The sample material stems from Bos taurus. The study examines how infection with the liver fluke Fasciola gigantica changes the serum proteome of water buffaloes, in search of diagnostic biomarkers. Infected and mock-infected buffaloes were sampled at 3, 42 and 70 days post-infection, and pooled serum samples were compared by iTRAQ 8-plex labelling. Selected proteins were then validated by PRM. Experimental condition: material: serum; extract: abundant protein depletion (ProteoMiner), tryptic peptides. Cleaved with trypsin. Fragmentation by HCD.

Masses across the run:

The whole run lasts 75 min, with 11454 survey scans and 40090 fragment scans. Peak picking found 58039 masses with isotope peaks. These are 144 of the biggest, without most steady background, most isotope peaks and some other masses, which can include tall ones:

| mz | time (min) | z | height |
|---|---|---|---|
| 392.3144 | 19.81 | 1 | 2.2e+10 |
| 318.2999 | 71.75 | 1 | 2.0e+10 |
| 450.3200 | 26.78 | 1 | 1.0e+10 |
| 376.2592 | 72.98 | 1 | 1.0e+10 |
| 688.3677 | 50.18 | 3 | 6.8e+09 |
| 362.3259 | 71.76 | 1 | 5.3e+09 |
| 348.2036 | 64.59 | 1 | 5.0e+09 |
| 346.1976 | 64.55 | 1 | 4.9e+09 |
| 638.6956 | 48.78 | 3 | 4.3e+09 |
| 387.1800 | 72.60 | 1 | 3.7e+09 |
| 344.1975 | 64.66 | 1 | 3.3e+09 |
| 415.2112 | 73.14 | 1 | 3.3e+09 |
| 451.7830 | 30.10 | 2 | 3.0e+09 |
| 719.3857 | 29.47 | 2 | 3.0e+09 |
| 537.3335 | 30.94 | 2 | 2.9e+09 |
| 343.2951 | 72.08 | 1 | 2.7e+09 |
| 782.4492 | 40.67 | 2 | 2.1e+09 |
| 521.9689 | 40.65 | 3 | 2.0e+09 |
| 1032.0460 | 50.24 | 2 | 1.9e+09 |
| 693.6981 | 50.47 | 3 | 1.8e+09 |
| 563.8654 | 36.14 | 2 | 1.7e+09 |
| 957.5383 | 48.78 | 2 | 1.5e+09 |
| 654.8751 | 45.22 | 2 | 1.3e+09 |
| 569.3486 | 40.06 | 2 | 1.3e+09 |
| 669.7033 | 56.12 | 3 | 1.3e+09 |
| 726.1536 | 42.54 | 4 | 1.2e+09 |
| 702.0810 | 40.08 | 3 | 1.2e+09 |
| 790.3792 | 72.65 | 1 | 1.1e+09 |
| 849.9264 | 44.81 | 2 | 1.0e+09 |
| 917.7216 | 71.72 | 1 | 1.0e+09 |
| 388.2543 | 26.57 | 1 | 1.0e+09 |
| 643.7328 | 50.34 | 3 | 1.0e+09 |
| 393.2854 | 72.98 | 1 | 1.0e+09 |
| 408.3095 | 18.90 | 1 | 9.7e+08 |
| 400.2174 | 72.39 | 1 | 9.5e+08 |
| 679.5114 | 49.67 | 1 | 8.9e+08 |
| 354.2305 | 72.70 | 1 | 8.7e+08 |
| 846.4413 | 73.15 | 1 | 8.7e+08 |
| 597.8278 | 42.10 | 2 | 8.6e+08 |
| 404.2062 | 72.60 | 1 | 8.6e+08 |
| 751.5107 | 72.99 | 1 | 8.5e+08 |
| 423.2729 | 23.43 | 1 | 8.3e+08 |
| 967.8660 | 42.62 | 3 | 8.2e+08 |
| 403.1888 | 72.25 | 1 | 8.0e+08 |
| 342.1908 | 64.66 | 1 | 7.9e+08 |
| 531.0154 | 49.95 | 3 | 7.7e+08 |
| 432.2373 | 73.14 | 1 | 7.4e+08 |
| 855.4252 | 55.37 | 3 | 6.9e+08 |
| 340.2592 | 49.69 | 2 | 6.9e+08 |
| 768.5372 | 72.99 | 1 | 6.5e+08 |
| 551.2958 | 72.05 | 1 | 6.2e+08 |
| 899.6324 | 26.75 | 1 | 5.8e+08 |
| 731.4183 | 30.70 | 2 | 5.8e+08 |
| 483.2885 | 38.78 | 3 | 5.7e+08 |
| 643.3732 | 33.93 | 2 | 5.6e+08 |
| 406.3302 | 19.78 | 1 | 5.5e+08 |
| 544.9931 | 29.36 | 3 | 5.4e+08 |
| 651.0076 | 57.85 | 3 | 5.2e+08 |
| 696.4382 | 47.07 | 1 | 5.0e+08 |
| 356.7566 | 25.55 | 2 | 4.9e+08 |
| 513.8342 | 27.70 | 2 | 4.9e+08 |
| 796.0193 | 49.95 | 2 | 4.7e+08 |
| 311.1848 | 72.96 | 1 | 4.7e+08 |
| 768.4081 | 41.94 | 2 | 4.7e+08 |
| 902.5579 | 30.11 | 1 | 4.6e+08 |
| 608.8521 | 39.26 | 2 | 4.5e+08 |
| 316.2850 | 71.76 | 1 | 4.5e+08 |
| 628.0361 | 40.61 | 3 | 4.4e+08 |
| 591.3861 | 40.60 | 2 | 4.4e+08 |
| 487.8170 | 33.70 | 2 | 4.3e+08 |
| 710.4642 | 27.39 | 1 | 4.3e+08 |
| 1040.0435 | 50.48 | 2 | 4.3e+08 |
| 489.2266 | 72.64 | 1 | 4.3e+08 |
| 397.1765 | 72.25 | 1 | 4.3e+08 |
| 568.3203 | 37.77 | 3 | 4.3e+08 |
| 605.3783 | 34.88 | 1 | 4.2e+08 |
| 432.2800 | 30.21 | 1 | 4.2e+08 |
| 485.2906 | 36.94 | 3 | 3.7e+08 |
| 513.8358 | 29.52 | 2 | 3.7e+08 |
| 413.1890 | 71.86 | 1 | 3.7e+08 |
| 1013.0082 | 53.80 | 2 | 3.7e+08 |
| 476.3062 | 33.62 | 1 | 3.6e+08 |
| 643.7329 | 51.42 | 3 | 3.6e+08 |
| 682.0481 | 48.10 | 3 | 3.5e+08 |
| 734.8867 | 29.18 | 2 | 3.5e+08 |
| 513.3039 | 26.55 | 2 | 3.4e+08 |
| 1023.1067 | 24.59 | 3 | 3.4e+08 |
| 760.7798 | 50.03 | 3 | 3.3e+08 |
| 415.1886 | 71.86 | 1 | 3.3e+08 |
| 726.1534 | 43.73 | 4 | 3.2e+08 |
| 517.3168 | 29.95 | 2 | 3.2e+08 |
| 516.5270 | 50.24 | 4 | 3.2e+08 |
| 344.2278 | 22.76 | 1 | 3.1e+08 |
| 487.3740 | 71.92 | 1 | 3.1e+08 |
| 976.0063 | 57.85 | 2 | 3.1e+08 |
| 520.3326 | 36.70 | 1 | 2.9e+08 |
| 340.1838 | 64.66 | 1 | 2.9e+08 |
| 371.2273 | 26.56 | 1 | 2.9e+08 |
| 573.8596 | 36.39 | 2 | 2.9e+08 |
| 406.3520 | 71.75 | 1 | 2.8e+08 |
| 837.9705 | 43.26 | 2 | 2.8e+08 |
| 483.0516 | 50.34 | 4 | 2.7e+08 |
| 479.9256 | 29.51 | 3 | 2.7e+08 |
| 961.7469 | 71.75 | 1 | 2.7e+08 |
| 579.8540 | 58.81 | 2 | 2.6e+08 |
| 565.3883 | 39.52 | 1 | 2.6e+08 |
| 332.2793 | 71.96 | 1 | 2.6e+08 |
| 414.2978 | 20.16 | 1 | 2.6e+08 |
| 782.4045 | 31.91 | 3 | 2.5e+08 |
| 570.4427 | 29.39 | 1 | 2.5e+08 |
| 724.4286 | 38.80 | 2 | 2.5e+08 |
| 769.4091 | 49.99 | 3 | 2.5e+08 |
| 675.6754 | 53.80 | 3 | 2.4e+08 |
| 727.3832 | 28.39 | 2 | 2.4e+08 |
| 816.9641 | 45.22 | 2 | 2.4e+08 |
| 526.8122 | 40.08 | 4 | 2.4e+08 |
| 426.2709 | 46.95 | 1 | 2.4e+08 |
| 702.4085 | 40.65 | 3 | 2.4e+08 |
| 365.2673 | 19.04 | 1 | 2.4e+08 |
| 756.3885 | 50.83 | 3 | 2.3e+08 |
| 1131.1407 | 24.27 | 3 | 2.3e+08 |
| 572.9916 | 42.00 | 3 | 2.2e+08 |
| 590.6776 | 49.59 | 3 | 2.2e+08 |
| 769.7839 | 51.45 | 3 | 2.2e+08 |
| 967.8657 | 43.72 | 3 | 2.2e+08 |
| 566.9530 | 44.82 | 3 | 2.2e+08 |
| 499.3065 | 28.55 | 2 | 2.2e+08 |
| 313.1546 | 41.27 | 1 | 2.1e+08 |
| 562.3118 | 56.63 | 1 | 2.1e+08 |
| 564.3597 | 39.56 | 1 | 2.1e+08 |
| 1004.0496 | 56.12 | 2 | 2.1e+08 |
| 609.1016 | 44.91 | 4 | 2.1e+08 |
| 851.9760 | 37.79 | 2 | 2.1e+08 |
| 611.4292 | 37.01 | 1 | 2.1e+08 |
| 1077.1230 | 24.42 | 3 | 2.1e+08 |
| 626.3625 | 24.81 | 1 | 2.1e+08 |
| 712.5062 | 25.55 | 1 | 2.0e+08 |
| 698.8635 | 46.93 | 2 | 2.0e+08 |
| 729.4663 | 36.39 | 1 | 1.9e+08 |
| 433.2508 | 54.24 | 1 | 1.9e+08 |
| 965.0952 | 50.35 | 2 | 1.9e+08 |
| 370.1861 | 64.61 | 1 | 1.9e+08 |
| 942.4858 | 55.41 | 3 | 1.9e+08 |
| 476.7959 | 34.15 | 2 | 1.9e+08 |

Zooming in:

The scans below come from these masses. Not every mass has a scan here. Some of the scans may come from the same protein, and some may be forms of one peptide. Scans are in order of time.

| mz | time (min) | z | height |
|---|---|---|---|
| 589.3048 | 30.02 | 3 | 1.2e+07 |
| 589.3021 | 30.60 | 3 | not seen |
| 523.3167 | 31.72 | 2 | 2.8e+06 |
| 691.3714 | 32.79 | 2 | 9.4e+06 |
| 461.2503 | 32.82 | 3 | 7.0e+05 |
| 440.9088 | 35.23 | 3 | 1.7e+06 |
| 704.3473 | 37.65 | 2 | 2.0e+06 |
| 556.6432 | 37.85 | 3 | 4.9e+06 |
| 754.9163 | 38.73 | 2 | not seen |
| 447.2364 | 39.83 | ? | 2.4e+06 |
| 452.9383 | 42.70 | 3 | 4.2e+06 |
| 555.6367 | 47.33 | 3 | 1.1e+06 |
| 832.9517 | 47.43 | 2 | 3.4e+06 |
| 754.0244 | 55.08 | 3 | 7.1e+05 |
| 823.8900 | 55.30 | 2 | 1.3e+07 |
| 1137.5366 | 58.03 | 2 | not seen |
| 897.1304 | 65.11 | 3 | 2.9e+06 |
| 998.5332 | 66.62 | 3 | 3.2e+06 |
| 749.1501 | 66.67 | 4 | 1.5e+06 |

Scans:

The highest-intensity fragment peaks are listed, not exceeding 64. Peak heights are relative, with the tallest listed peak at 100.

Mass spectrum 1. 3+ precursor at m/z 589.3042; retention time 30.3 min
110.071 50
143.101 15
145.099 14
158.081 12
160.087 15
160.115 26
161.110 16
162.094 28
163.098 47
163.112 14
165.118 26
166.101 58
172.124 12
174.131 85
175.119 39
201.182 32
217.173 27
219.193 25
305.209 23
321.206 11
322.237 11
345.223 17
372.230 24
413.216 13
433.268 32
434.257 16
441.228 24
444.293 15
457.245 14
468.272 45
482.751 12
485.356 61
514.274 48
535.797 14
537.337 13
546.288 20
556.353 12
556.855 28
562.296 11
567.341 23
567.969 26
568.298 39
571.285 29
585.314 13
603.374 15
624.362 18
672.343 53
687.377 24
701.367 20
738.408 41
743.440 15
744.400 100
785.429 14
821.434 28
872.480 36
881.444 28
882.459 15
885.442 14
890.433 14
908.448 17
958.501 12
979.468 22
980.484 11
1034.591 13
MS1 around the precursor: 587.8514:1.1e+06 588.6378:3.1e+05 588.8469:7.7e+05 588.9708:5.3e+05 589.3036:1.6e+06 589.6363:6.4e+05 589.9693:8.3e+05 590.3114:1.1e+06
Annotation:
110.071	H immonium
175.119	y1
305.209	tag ion
345.223	y3
441.228	y8 2+
444.293	y4
468.272	b1
567.341	b2
567.969	precursor-CH4SO 3+
568.298	precursor-CH4SO 3+ iso1
624.362	b3
687.377	y6
738.408	b4
744.400	y7
881.444	y8
885.442	b5
958.501	b6-CH4SO
Interpretation: [iTRAQ8plex]-YVGNM[Oxidation]HGNEVLGR
Reliability: confident, 99%

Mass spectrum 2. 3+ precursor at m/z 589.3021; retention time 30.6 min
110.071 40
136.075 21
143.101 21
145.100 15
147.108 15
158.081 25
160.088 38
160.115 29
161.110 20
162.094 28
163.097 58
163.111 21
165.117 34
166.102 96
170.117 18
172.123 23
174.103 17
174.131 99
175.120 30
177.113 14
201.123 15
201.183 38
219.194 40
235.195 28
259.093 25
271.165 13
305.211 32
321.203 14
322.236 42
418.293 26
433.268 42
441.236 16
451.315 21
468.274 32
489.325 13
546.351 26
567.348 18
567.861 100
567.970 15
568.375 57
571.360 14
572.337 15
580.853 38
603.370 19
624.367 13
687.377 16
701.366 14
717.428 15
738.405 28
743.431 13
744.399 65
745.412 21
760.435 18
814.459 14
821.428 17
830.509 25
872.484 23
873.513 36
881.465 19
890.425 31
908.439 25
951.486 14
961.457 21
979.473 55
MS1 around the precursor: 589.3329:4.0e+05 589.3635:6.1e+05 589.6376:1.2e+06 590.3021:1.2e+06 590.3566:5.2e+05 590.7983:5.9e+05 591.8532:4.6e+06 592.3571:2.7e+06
Same precursor as scan 1 and at about the same time. Shared peaks include scan 1's b1, b2, b3, b4, y1, y6, y7 and y8 2+.
Annotation:
110.071	H immonium
136.075	Y immonium
175.120	y1
305.211	tag ion
441.236	y8 2+
468.274	b1
567.348	b2
567.970	precursor-CH4SO 3+
624.367	b3
687.377	y6
738.405	b4
744.399	y7
881.465	y8
Interpretation: [iTRAQ8plex]-YVGNM[Oxidation]HGNEVLGR
Reliability: confident, 99%

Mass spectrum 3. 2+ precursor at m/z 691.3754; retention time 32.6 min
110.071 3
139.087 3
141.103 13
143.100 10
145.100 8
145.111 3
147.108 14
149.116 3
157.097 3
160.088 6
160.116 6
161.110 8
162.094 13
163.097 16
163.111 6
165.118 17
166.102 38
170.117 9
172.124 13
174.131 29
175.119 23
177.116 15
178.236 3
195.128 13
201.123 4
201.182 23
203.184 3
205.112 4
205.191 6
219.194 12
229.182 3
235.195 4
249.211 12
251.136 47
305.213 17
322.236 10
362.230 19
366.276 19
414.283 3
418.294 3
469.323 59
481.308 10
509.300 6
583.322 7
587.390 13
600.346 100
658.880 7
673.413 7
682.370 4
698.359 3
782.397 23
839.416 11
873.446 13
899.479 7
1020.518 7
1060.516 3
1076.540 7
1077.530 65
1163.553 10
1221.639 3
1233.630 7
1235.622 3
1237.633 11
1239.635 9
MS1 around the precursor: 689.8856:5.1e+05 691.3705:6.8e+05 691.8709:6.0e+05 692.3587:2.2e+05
Annotation:
175.119	y1
305.213	tag ion
362.230	b1
481.308	a2
509.300	b2
583.322	y6-NH3
600.346	y6
682.370	precursor-H2O 2+
698.359	y7-NH3
782.397	b5
839.416	b6
873.446	y9
1020.518	y10
1076.540	b9-H2O
Interpretation: [iTRAQ8plex]-GFGTDGPASIR
Reliability: confident, 98%

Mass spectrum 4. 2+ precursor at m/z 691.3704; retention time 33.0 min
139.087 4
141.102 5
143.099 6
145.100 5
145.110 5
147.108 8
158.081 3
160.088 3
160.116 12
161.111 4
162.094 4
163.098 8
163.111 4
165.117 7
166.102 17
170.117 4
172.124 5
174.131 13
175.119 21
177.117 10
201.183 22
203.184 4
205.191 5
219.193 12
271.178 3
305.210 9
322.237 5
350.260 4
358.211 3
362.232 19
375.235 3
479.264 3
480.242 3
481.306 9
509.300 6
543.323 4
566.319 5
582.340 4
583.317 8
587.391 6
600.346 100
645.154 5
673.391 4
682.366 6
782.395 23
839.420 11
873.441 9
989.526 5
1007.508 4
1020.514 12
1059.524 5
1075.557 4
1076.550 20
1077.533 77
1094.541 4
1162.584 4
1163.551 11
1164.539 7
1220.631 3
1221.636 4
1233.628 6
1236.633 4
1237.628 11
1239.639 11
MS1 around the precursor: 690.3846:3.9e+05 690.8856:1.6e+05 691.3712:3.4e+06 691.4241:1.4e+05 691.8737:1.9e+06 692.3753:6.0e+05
Same precursor as scan 3 and at about the same time. Recurring here: scan 3's b1, b2, b5, b6, y1, y6, y9 and y10.
Annotation:
175.119	y1
271.178	y2-NH3
305.210	tag ion
358.211	y3-NH3
362.232	b1
375.235	y3
481.306	a2
509.300	b2
543.323	y5
566.319	b3
582.340	y6-H2O
583.317	y6-NH3
600.346	y6
682.366	precursor-H2O 2+
782.395	b5
839.420	b6
873.441	y9
1007.508	b8
1020.514	y10
1094.541	b9
Interpretation: [iTRAQ8plex]-GFGTDGPASIR
Reliability: confident, 99%

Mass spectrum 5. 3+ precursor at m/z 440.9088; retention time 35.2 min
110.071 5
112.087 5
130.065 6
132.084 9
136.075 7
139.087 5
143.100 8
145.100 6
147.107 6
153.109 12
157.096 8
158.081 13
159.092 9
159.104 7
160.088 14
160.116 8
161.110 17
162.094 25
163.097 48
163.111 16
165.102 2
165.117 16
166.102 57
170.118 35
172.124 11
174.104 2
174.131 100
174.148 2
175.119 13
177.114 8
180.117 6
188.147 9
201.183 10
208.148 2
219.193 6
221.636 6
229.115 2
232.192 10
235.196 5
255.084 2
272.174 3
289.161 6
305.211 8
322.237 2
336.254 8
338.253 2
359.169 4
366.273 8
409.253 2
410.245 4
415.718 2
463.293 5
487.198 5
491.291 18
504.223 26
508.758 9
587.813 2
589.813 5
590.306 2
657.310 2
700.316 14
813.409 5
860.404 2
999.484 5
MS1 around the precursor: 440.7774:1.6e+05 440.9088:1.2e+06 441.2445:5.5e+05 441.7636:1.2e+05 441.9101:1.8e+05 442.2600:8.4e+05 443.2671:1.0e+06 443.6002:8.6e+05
Annotation:
112.087	R-NH3 immonium
159.092	W immonium
175.119	y1
305.211	tag ion
409.253	b4 2+
415.718	y7 2+
463.293	a1
487.198	y4-NH3
491.291	b1
504.223	y4
700.316	y6-NH3
813.409	y7-NH3
Interpretation: [+304.2054]-WIGRPAC[+58.0055]R
Reliability: tentative, 45%
Also possible: [+304.2054]-WLGRPAC[+58.0055]R (tentative, 45%)

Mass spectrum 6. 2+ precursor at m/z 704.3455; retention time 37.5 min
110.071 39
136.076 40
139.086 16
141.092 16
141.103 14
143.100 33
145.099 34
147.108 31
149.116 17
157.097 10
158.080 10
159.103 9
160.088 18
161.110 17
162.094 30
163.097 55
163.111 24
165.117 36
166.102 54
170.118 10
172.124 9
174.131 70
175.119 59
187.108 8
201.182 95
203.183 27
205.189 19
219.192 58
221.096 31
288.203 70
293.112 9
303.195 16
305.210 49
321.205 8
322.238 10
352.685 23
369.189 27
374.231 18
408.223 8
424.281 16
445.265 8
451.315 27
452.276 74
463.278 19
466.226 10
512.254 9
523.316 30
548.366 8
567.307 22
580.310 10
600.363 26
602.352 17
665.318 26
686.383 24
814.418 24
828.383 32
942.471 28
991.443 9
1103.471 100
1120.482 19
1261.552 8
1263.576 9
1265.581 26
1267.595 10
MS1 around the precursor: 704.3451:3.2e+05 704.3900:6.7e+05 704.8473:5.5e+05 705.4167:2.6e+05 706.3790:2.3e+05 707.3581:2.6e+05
Annotation:
136.076	Y immonium
175.119	y1
288.203	y2
305.210	tag ion
466.226	b1
580.310	y4
665.318	b3
814.418	y6
828.383	b4
942.471	y7
991.443	b5
1103.471	b6-NH3
1120.482	b6
Interpretation: [+304.2054]-C[+58.0055]QAYYELR
Reliability: fairly confident, 85%
Also possible: another sequence or form (doubtful, 15%)

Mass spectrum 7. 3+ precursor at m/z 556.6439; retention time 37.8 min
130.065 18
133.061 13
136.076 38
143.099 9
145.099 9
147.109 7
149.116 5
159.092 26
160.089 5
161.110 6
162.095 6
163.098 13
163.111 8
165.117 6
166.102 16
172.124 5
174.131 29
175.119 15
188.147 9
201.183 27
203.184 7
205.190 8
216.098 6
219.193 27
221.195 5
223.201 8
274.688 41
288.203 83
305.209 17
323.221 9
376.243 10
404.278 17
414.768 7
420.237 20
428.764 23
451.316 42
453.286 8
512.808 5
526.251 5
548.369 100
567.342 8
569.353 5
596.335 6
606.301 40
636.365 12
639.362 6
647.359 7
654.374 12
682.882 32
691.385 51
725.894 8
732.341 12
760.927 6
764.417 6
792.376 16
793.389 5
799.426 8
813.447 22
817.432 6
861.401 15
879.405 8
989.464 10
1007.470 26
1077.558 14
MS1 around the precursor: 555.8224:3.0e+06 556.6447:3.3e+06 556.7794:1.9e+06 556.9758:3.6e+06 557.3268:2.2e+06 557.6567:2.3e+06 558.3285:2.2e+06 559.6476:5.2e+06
Annotation:
159.092	W immonium
274.688	y2 2+
305.209	tag ion
420.237	b1
451.316	y1
548.369	y2
596.335	y7 2+
606.301	b3
792.376	b4
861.401	b5-H2O
879.405	b5
989.464	b6-H2O
1007.470	b6
Interpretation: [iTRAQ8plex]-N[Deamidated]GEWSQLPK[iTRAQ8plex]
Reliability: confident, 99%

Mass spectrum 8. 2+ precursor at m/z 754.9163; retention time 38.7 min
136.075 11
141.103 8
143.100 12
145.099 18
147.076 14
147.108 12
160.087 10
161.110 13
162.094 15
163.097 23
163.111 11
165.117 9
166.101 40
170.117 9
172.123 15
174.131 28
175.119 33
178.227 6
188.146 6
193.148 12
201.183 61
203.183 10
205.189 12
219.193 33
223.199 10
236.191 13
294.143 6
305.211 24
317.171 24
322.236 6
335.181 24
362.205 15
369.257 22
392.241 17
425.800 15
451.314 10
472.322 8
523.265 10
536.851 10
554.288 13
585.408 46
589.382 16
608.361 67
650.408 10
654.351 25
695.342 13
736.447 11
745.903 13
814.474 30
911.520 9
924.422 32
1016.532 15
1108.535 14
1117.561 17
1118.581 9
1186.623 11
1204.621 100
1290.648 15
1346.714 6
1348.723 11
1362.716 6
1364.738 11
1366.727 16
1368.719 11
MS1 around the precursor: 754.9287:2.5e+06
Annotation:
175.119	y1
305.211	tag ion
392.241	b1
472.322	y4
585.408	y5
695.342	b4
745.903	precursor-H2O 2+
814.474	y7
924.422	b6
1016.532	y9
1108.535	b8
1204.621	b9-NH3
Interpretation: [iTRAQ8plex]-STSDNDIALLR
Reliability: confident, 99%

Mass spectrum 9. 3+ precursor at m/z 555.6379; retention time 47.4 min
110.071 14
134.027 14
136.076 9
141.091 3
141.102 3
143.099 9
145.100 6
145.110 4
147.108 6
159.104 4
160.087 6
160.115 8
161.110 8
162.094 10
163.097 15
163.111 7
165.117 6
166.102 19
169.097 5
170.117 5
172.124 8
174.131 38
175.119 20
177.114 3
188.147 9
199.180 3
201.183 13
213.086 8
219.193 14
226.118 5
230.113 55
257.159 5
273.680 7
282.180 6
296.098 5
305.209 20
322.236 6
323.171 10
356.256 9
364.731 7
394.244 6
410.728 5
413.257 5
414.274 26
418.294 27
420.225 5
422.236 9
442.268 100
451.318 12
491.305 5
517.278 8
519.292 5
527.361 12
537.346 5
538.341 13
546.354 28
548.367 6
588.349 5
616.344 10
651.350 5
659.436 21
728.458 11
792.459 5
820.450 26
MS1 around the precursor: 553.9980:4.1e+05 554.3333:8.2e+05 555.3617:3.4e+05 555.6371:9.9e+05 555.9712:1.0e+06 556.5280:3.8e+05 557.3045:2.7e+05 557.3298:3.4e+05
Annotation:
213.086	y2-NH3
230.113	y2
305.209	tag ion
323.171	int. PPQ
418.294	b1
420.225	int. PPPQ
422.236	int. PPQV
517.278	int. PPPPQ
519.292	int. PPPQV
546.354	b2
616.344	int. PPPPQV
651.350	y6
659.436	b3
792.459	a4
820.450	b4
Interpretation: [+304.2054]-IQLC[+58.0055]PPPPQVPN
Reliability: leaning, 70%
Also possible: another sequence or form (doubtful, 30%)

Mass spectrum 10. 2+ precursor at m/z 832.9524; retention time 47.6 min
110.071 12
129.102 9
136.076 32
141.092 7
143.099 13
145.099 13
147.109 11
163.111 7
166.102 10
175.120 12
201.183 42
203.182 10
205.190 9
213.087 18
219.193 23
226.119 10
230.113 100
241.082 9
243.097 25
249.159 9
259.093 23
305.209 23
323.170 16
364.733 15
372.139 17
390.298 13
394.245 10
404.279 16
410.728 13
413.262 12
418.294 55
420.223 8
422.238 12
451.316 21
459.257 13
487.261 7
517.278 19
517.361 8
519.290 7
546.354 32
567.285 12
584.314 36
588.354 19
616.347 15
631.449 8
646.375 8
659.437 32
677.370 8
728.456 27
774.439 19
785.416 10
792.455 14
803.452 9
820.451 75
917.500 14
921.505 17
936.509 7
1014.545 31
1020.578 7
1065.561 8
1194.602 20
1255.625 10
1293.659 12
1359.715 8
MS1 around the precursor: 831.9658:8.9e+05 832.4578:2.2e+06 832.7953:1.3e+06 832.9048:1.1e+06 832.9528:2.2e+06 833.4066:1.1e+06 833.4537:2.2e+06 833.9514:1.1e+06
Annotation:
213.087	y2-NH3
230.113	y2
305.209	tag ion
323.170	int. PPQ
390.298	a1
418.294	b1
420.223	int. PPPQ
422.238	int. PPQV
517.278	int. PPPPQ
519.290	int. PPPQV
546.354	b2
616.347	int. PPPPQV
631.449	a3
659.437	b3
792.455	a4
820.451	b4
917.500	b5
1014.545	b6
Interpretation: [+304.2054]-IQLC[+58.0055]PPPPQVPN
Reliability: leaning, 80%
Also possible: another sequence or form (doubtful, 20%)

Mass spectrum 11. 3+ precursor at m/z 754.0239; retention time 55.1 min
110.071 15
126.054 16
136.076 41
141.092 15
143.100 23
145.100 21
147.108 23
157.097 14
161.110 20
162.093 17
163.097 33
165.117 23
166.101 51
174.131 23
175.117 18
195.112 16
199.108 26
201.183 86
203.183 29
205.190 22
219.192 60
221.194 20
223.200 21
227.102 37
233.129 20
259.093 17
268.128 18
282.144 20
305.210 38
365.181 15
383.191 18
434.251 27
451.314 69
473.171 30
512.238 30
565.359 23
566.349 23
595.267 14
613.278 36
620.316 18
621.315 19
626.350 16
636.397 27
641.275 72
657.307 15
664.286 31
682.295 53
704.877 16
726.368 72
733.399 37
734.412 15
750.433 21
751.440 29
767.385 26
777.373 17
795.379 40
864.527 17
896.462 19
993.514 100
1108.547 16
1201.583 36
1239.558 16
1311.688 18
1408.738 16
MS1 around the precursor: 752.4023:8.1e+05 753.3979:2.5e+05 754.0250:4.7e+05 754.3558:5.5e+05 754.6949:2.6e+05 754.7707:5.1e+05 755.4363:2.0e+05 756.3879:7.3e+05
Annotation:
136.076	Y immonium
175.117	y1
305.210	tag ion
434.251	b1
473.171	int. PEMD
595.267	b2
620.316	y5
664.286	b3-H2O
682.295	b3
733.399	y6
767.385	a4
777.373	b4-H2O
795.379	b4
896.462	y7
993.514	y8
1108.547	y9
Interpretation: [+304.2054]-EC[+58.0055]SIPEMDPYLNAYPR
Reliability: fairly confident, 90%

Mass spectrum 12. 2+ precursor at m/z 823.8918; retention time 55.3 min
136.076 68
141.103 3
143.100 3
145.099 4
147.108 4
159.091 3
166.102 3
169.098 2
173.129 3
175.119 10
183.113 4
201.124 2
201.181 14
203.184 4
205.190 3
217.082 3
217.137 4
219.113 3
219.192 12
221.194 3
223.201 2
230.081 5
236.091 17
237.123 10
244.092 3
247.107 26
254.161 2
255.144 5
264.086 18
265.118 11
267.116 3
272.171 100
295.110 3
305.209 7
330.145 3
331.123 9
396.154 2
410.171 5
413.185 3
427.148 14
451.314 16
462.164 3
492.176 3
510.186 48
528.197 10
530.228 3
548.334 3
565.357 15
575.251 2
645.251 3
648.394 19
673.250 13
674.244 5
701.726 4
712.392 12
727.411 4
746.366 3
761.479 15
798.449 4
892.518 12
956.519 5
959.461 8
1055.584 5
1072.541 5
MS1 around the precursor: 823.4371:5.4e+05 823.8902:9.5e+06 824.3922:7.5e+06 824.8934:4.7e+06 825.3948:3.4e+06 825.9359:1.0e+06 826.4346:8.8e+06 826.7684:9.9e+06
Annotation:
173.129	a2
175.119	y1
183.113	b2-H2O
201.124	b2
254.161	y2-H2O
255.144	y2-NH3
272.171	y2
331.123	int. SEN
462.164	int. SENM
575.251	b5
727.411	y7
798.449	y8
959.461	y9
1072.541	y10
Interpretation: ISENMLC[+58.0055]AGILGDPR
Reliability: leaning, 75%
Also possible: another sequence or form (doubtful, 25%)

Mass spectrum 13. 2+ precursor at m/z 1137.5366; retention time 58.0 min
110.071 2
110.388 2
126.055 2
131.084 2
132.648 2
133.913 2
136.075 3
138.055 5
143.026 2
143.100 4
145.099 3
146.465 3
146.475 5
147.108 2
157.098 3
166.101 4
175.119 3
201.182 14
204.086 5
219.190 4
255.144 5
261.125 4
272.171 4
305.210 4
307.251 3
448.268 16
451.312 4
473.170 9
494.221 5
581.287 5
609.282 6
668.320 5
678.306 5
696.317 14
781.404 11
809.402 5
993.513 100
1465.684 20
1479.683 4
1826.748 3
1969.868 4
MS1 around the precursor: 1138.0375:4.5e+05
Annotation:
136.075	Y immonium
175.119	y1
255.144	y2-NH3
261.125	int. PY
272.171	y2
305.210	tag ion
448.268	b1
473.170	int. PEMD
581.287	a2
609.282	b2
668.320	a3
678.306	b3-H2O
696.317	b3
781.404	a4
809.402	b4
993.513	y8
1465.684	y12
Interpretation: [+304.2054]-E[+14.0157]C[+58.0055]SIPEMDPYLNAYPR
Reliability: tentative, 40%
Also possible: another sequence or form (tentative, 60%)

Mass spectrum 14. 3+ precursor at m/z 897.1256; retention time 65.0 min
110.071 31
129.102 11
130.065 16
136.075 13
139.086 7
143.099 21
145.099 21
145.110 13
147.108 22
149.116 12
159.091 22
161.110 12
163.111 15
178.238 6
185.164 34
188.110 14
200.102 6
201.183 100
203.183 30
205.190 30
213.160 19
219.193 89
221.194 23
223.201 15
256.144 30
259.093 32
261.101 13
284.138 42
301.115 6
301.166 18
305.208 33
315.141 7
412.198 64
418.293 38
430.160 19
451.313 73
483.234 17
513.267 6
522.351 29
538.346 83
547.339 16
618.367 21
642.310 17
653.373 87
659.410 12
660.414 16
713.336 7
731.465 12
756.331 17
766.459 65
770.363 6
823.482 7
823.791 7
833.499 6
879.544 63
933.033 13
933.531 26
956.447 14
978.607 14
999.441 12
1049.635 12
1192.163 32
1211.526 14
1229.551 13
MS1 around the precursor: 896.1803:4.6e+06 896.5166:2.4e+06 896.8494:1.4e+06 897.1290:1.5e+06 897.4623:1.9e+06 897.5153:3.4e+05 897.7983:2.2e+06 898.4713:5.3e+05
Annotation:
159.091	W immonium
185.164	a2
213.160	b2
301.115	int. DGQ
412.198	int. PWQ
451.313	y1
483.234	int. PWQA
513.267	b5
538.346	y2
642.310	b6
653.373	y3
713.336	b7
766.459	y4
770.363	b8
879.544	y5
956.447	b9
978.607	y6
1049.635	y7
1211.526	b12-H2O
1229.551	b12
Interpretation: IVDGQEAGWGESPWQAVLLDSK[iTRAQ8plex]
Reliability: confident, 99%

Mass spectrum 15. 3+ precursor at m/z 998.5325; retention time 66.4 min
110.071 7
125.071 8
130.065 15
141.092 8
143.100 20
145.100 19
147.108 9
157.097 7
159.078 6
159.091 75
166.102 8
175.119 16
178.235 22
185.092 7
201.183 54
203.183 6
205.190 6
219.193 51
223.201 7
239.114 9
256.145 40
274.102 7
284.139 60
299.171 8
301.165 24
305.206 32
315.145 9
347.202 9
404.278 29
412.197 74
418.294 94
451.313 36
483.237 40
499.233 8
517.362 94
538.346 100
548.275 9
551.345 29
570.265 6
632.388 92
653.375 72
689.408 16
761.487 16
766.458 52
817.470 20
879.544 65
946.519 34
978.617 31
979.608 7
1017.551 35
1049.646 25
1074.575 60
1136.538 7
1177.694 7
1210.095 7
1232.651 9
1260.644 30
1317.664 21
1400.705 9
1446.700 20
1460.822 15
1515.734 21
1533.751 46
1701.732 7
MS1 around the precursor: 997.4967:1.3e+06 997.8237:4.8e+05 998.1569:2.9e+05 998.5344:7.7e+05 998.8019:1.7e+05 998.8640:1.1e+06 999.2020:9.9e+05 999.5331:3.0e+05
Relative to scan 14, this peptide measures about 304.22 Da heavier. The peaks in common include scan 14's y1, y2, y3, y4, y5, y6 and y7. Shifted by that mass: that scan's b5 to 817.470, b6 to 946.519, b7 to 1017.551, b8 to 1074.575, b9 to 1260.644.
Annotation:
157.097	int. SP-CO
159.091	W immonium
185.092	int. SP
256.145	int. PW-CO
274.102	int. GES
284.139	int. PW
299.171	int. QAV
315.145	int. WQ
412.197	int. PWQ
418.294	b1
451.313	y1
517.362	b2
538.346	y2
632.388	b3
653.375	y3
689.408	b4
766.458	y4
817.470	b5
879.544	y5
946.519	b6
978.617	y6
1017.551	b7
1049.646	y7
1074.575	b8
1177.694	y8
1232.651	a9
1260.644	b9
1317.664	b10
1446.700	b11
1460.822	y10
1515.734	b12-H2O
1533.751	b12
Interpretation: [iTRAQ8plex]-IVDGQEAGWGESPWQAVLLDSK[iTRAQ8plex]
Reliability: confident, 99%

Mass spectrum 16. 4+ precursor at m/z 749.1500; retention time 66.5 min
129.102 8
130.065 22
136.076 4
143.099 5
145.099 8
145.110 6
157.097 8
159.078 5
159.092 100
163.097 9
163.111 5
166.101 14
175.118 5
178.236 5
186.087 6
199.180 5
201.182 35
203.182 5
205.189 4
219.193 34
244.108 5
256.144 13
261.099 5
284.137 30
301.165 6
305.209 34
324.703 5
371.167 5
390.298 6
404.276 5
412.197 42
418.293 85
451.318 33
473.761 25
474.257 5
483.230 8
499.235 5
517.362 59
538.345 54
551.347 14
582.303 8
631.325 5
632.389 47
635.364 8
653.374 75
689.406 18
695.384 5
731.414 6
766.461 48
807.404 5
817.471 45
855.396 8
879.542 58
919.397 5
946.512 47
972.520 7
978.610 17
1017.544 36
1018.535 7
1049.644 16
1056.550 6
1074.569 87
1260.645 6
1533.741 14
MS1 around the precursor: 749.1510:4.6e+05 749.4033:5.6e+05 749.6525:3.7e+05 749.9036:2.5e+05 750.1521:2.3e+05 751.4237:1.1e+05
The same neutral mass as scan 15, in a different charge state and at about the same time. Shared peaks include scan 15's b12, y1, y2, y3, y4, y5, y6 and y7.
Annotation:
159.092	W immonium
186.087	int. GQ
244.108	int. GW
256.144	int. PW-CO
284.137	int. PW
305.209	tag ion
371.167	int. SPW
390.298	a1
412.197	int. PWQ
418.293	b1
451.318	y1
483.230	int. PWQA
517.362	b2
538.345	y2
582.303	int. PWQAV
632.389	b3
635.364	y3-H2O
653.374	y3
689.406	b4
695.384	int. PWQAVL
766.461	y4
817.471	b5
879.542	y5
946.512	b6
978.610	y6
1017.544	b7
1049.644	y7
1056.550	b8-H2O
1074.569	b8
1260.645	b9
1533.741	b12
Interpretation: [iTRAQ8plex]-IVDGQEAGWGESPWQAVLLDSK[iTRAQ8plex]
Reliability: confident, 99%

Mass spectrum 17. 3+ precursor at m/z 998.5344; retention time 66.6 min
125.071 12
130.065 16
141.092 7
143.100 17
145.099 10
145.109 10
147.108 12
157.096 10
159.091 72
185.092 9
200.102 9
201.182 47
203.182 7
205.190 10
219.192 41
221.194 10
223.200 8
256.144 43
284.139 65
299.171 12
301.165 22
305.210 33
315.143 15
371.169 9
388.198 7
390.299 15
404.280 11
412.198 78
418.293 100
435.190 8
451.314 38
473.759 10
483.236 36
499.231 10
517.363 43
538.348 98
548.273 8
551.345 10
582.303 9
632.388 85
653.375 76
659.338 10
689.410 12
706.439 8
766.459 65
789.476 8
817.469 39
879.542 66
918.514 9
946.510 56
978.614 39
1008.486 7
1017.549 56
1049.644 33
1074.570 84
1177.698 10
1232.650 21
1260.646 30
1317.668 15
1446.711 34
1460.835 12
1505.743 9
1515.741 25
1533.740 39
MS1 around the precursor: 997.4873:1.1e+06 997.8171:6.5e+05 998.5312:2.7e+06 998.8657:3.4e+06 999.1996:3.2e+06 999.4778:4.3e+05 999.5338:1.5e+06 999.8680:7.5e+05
The same precursor as scan 15 and at about the same time. The peaks in common include that scan's y2, y3, y4, y5, y6, y7, y8 and y10.
Annotation:
157.096	int. SP-CO
159.091	W immonium
185.092	int. SP
200.102	int. QA
256.144	int. PW-CO
284.139	int. PW
299.171	int. QAV
305.210	tag ion
315.143	int. WQ
371.169	int. SPW
390.299	a1
412.198	int. PWQ
418.293	b1
451.314	y1
483.236	int. PWQA
499.231	int. SPWQ
517.363	b2
538.348	y2
582.303	int. PWQAV
632.388	b3
653.375	y3
689.410	b4
766.459	y4
789.476	a5
817.469	b5
879.542	y5
918.514	a6
946.510	b6
978.614	y6
1017.549	b7
1049.644	y7
1074.570	b8
1177.698	y8
1232.650	a9
1260.646	b9
1317.668	b10
1446.711	b11
1460.835	y10
1505.743	a12
1515.741	b12-H2O
1533.740	b12
Interpretation: [iTRAQ8plex]-IVDGQEAGWGESPWQAVLLDSK[iTRAQ8plex]
Reliability: confident, 99%

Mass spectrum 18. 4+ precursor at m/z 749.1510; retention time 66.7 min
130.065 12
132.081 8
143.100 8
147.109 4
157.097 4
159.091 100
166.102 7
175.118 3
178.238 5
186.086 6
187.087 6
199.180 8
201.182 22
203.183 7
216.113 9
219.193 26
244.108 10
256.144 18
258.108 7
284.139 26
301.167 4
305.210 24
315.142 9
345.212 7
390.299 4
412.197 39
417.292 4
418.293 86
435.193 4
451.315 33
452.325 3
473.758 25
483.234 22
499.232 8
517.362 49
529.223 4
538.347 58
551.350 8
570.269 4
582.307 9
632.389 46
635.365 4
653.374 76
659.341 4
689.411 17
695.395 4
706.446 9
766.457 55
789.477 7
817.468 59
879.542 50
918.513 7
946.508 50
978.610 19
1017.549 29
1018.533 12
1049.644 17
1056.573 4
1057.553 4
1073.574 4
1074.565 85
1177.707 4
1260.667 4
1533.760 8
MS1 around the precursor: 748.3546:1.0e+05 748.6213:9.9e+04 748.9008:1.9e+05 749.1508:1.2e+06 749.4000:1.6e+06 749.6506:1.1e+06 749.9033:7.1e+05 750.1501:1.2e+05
The same neutral mass as scan 15, in a different charge state and at about the same time. The peaks in common include that scan's y1, y2, y3, y4, y5, y6, y7 and y8.
Annotation:
159.091	W immonium
186.086	int. GQ
216.113	int. GW-CO
244.108	int. GW
256.144	int. PW-CO
258.108	int. QE
284.139	int. PW
305.210	tag ion
315.142	int. WQ
390.299	a1
412.197	int. PWQ
418.293	b1
451.315	y1
483.234	int. PWQA
517.362	b2
538.347	y2
632.389	b3
635.365	y3-H2O
653.374	y3
689.411	b4
766.457	y4
789.477	a5
817.468	b5
879.542	y5
918.513	a6
946.508	b6
978.610	y6
1017.549	b7
1049.644	y7
1074.565	b8
1177.707	y8
Interpretation: [iTRAQ8plex]-IVDGQEAGWGESPWQAVLLDSK[iTRAQ8plex]
Reliability: confident, 99%

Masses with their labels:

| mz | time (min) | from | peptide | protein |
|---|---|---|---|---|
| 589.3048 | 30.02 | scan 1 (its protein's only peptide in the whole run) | [iTRAQ8plex]-YVGNM[Oxidation]HGNEVLGR | CPN1 (rests on one peptide) |
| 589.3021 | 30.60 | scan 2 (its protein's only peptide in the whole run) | [iTRAQ8plex]-YVGNM[Oxidation]HGNEVLGR | CPN1 (rests on one peptide) |
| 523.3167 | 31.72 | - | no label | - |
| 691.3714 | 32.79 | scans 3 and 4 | [iTRAQ8plex]-GFGTDGPASIR | CFH |
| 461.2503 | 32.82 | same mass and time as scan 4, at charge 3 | [iTRAQ8plex]-GFGTDGPASIR | CFH |
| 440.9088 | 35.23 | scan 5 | [+304.2054]-WIGRPAC[+58.0055]R (I or L uncertain) | CFH |
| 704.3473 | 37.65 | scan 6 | [+304.2054]-C[+58.0055]QAYYELR | CFH |
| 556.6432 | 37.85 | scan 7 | [iTRAQ8plex]-N[Deamidated]GEWSQLPK[iTRAQ8plex] | CFH |
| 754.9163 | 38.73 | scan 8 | [iTRAQ8plex]-STSDNDIALLR | PROC |
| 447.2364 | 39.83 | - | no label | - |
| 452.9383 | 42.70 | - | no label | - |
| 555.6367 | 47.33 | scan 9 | [+304.2054]-IQLC[+58.0055]PPPPQVPN (uncertain) | CFH, if the peptide is right |
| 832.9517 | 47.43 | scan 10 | [+304.2054]-IQLC[+58.0055]PPPPQVPN (uncertain) | CFH, if the peptide is right |
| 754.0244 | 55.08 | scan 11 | [+304.2054]-EC[+58.0055]SIPEMDPYLNAYPR | CFH |
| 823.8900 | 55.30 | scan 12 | ISENMLC[+58.0055]AGILGDPR (uncertain) | PROC, if the peptide is right |
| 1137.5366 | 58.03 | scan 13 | [+304.2054]-E[+14.0157]C[+58.0055]SIPEMDPYLNAYPR (only a guess) | CFH, if the peptide is right |
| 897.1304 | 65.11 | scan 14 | IVDGQEAGWGESPWQAVLLDSK[iTRAQ8plex] | PROC |
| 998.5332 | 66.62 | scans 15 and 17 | [iTRAQ8plex]-IVDGQEAGWGESPWQAVLLDSK[iTRAQ8plex] | PROC |
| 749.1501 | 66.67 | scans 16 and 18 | [iTRAQ8plex]-IVDGQEAGWGESPWQAVLLDSK[iTRAQ8plex] | PROC |

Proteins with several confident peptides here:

- Scans 3, 4, 5, 6, 7 and 11: 5 peptides of Complement factor H (CFH, Q28085, Bos taurus). These scans cover residues 566-581, 970-980, 1045-1052, 1145-1152 and 1161-1169 of its 1236 residues. Scans 9, 10 and 13 may belong here too.
- Scans 8, 14, 15, 16, 17 and 18: 2 peptides of Vitamin K-dependent protein C (PROC, P00745, Bos taurus). These scans cover residues 211-232 and 293-303 of its 456 residues. Scan 12 may belong here too.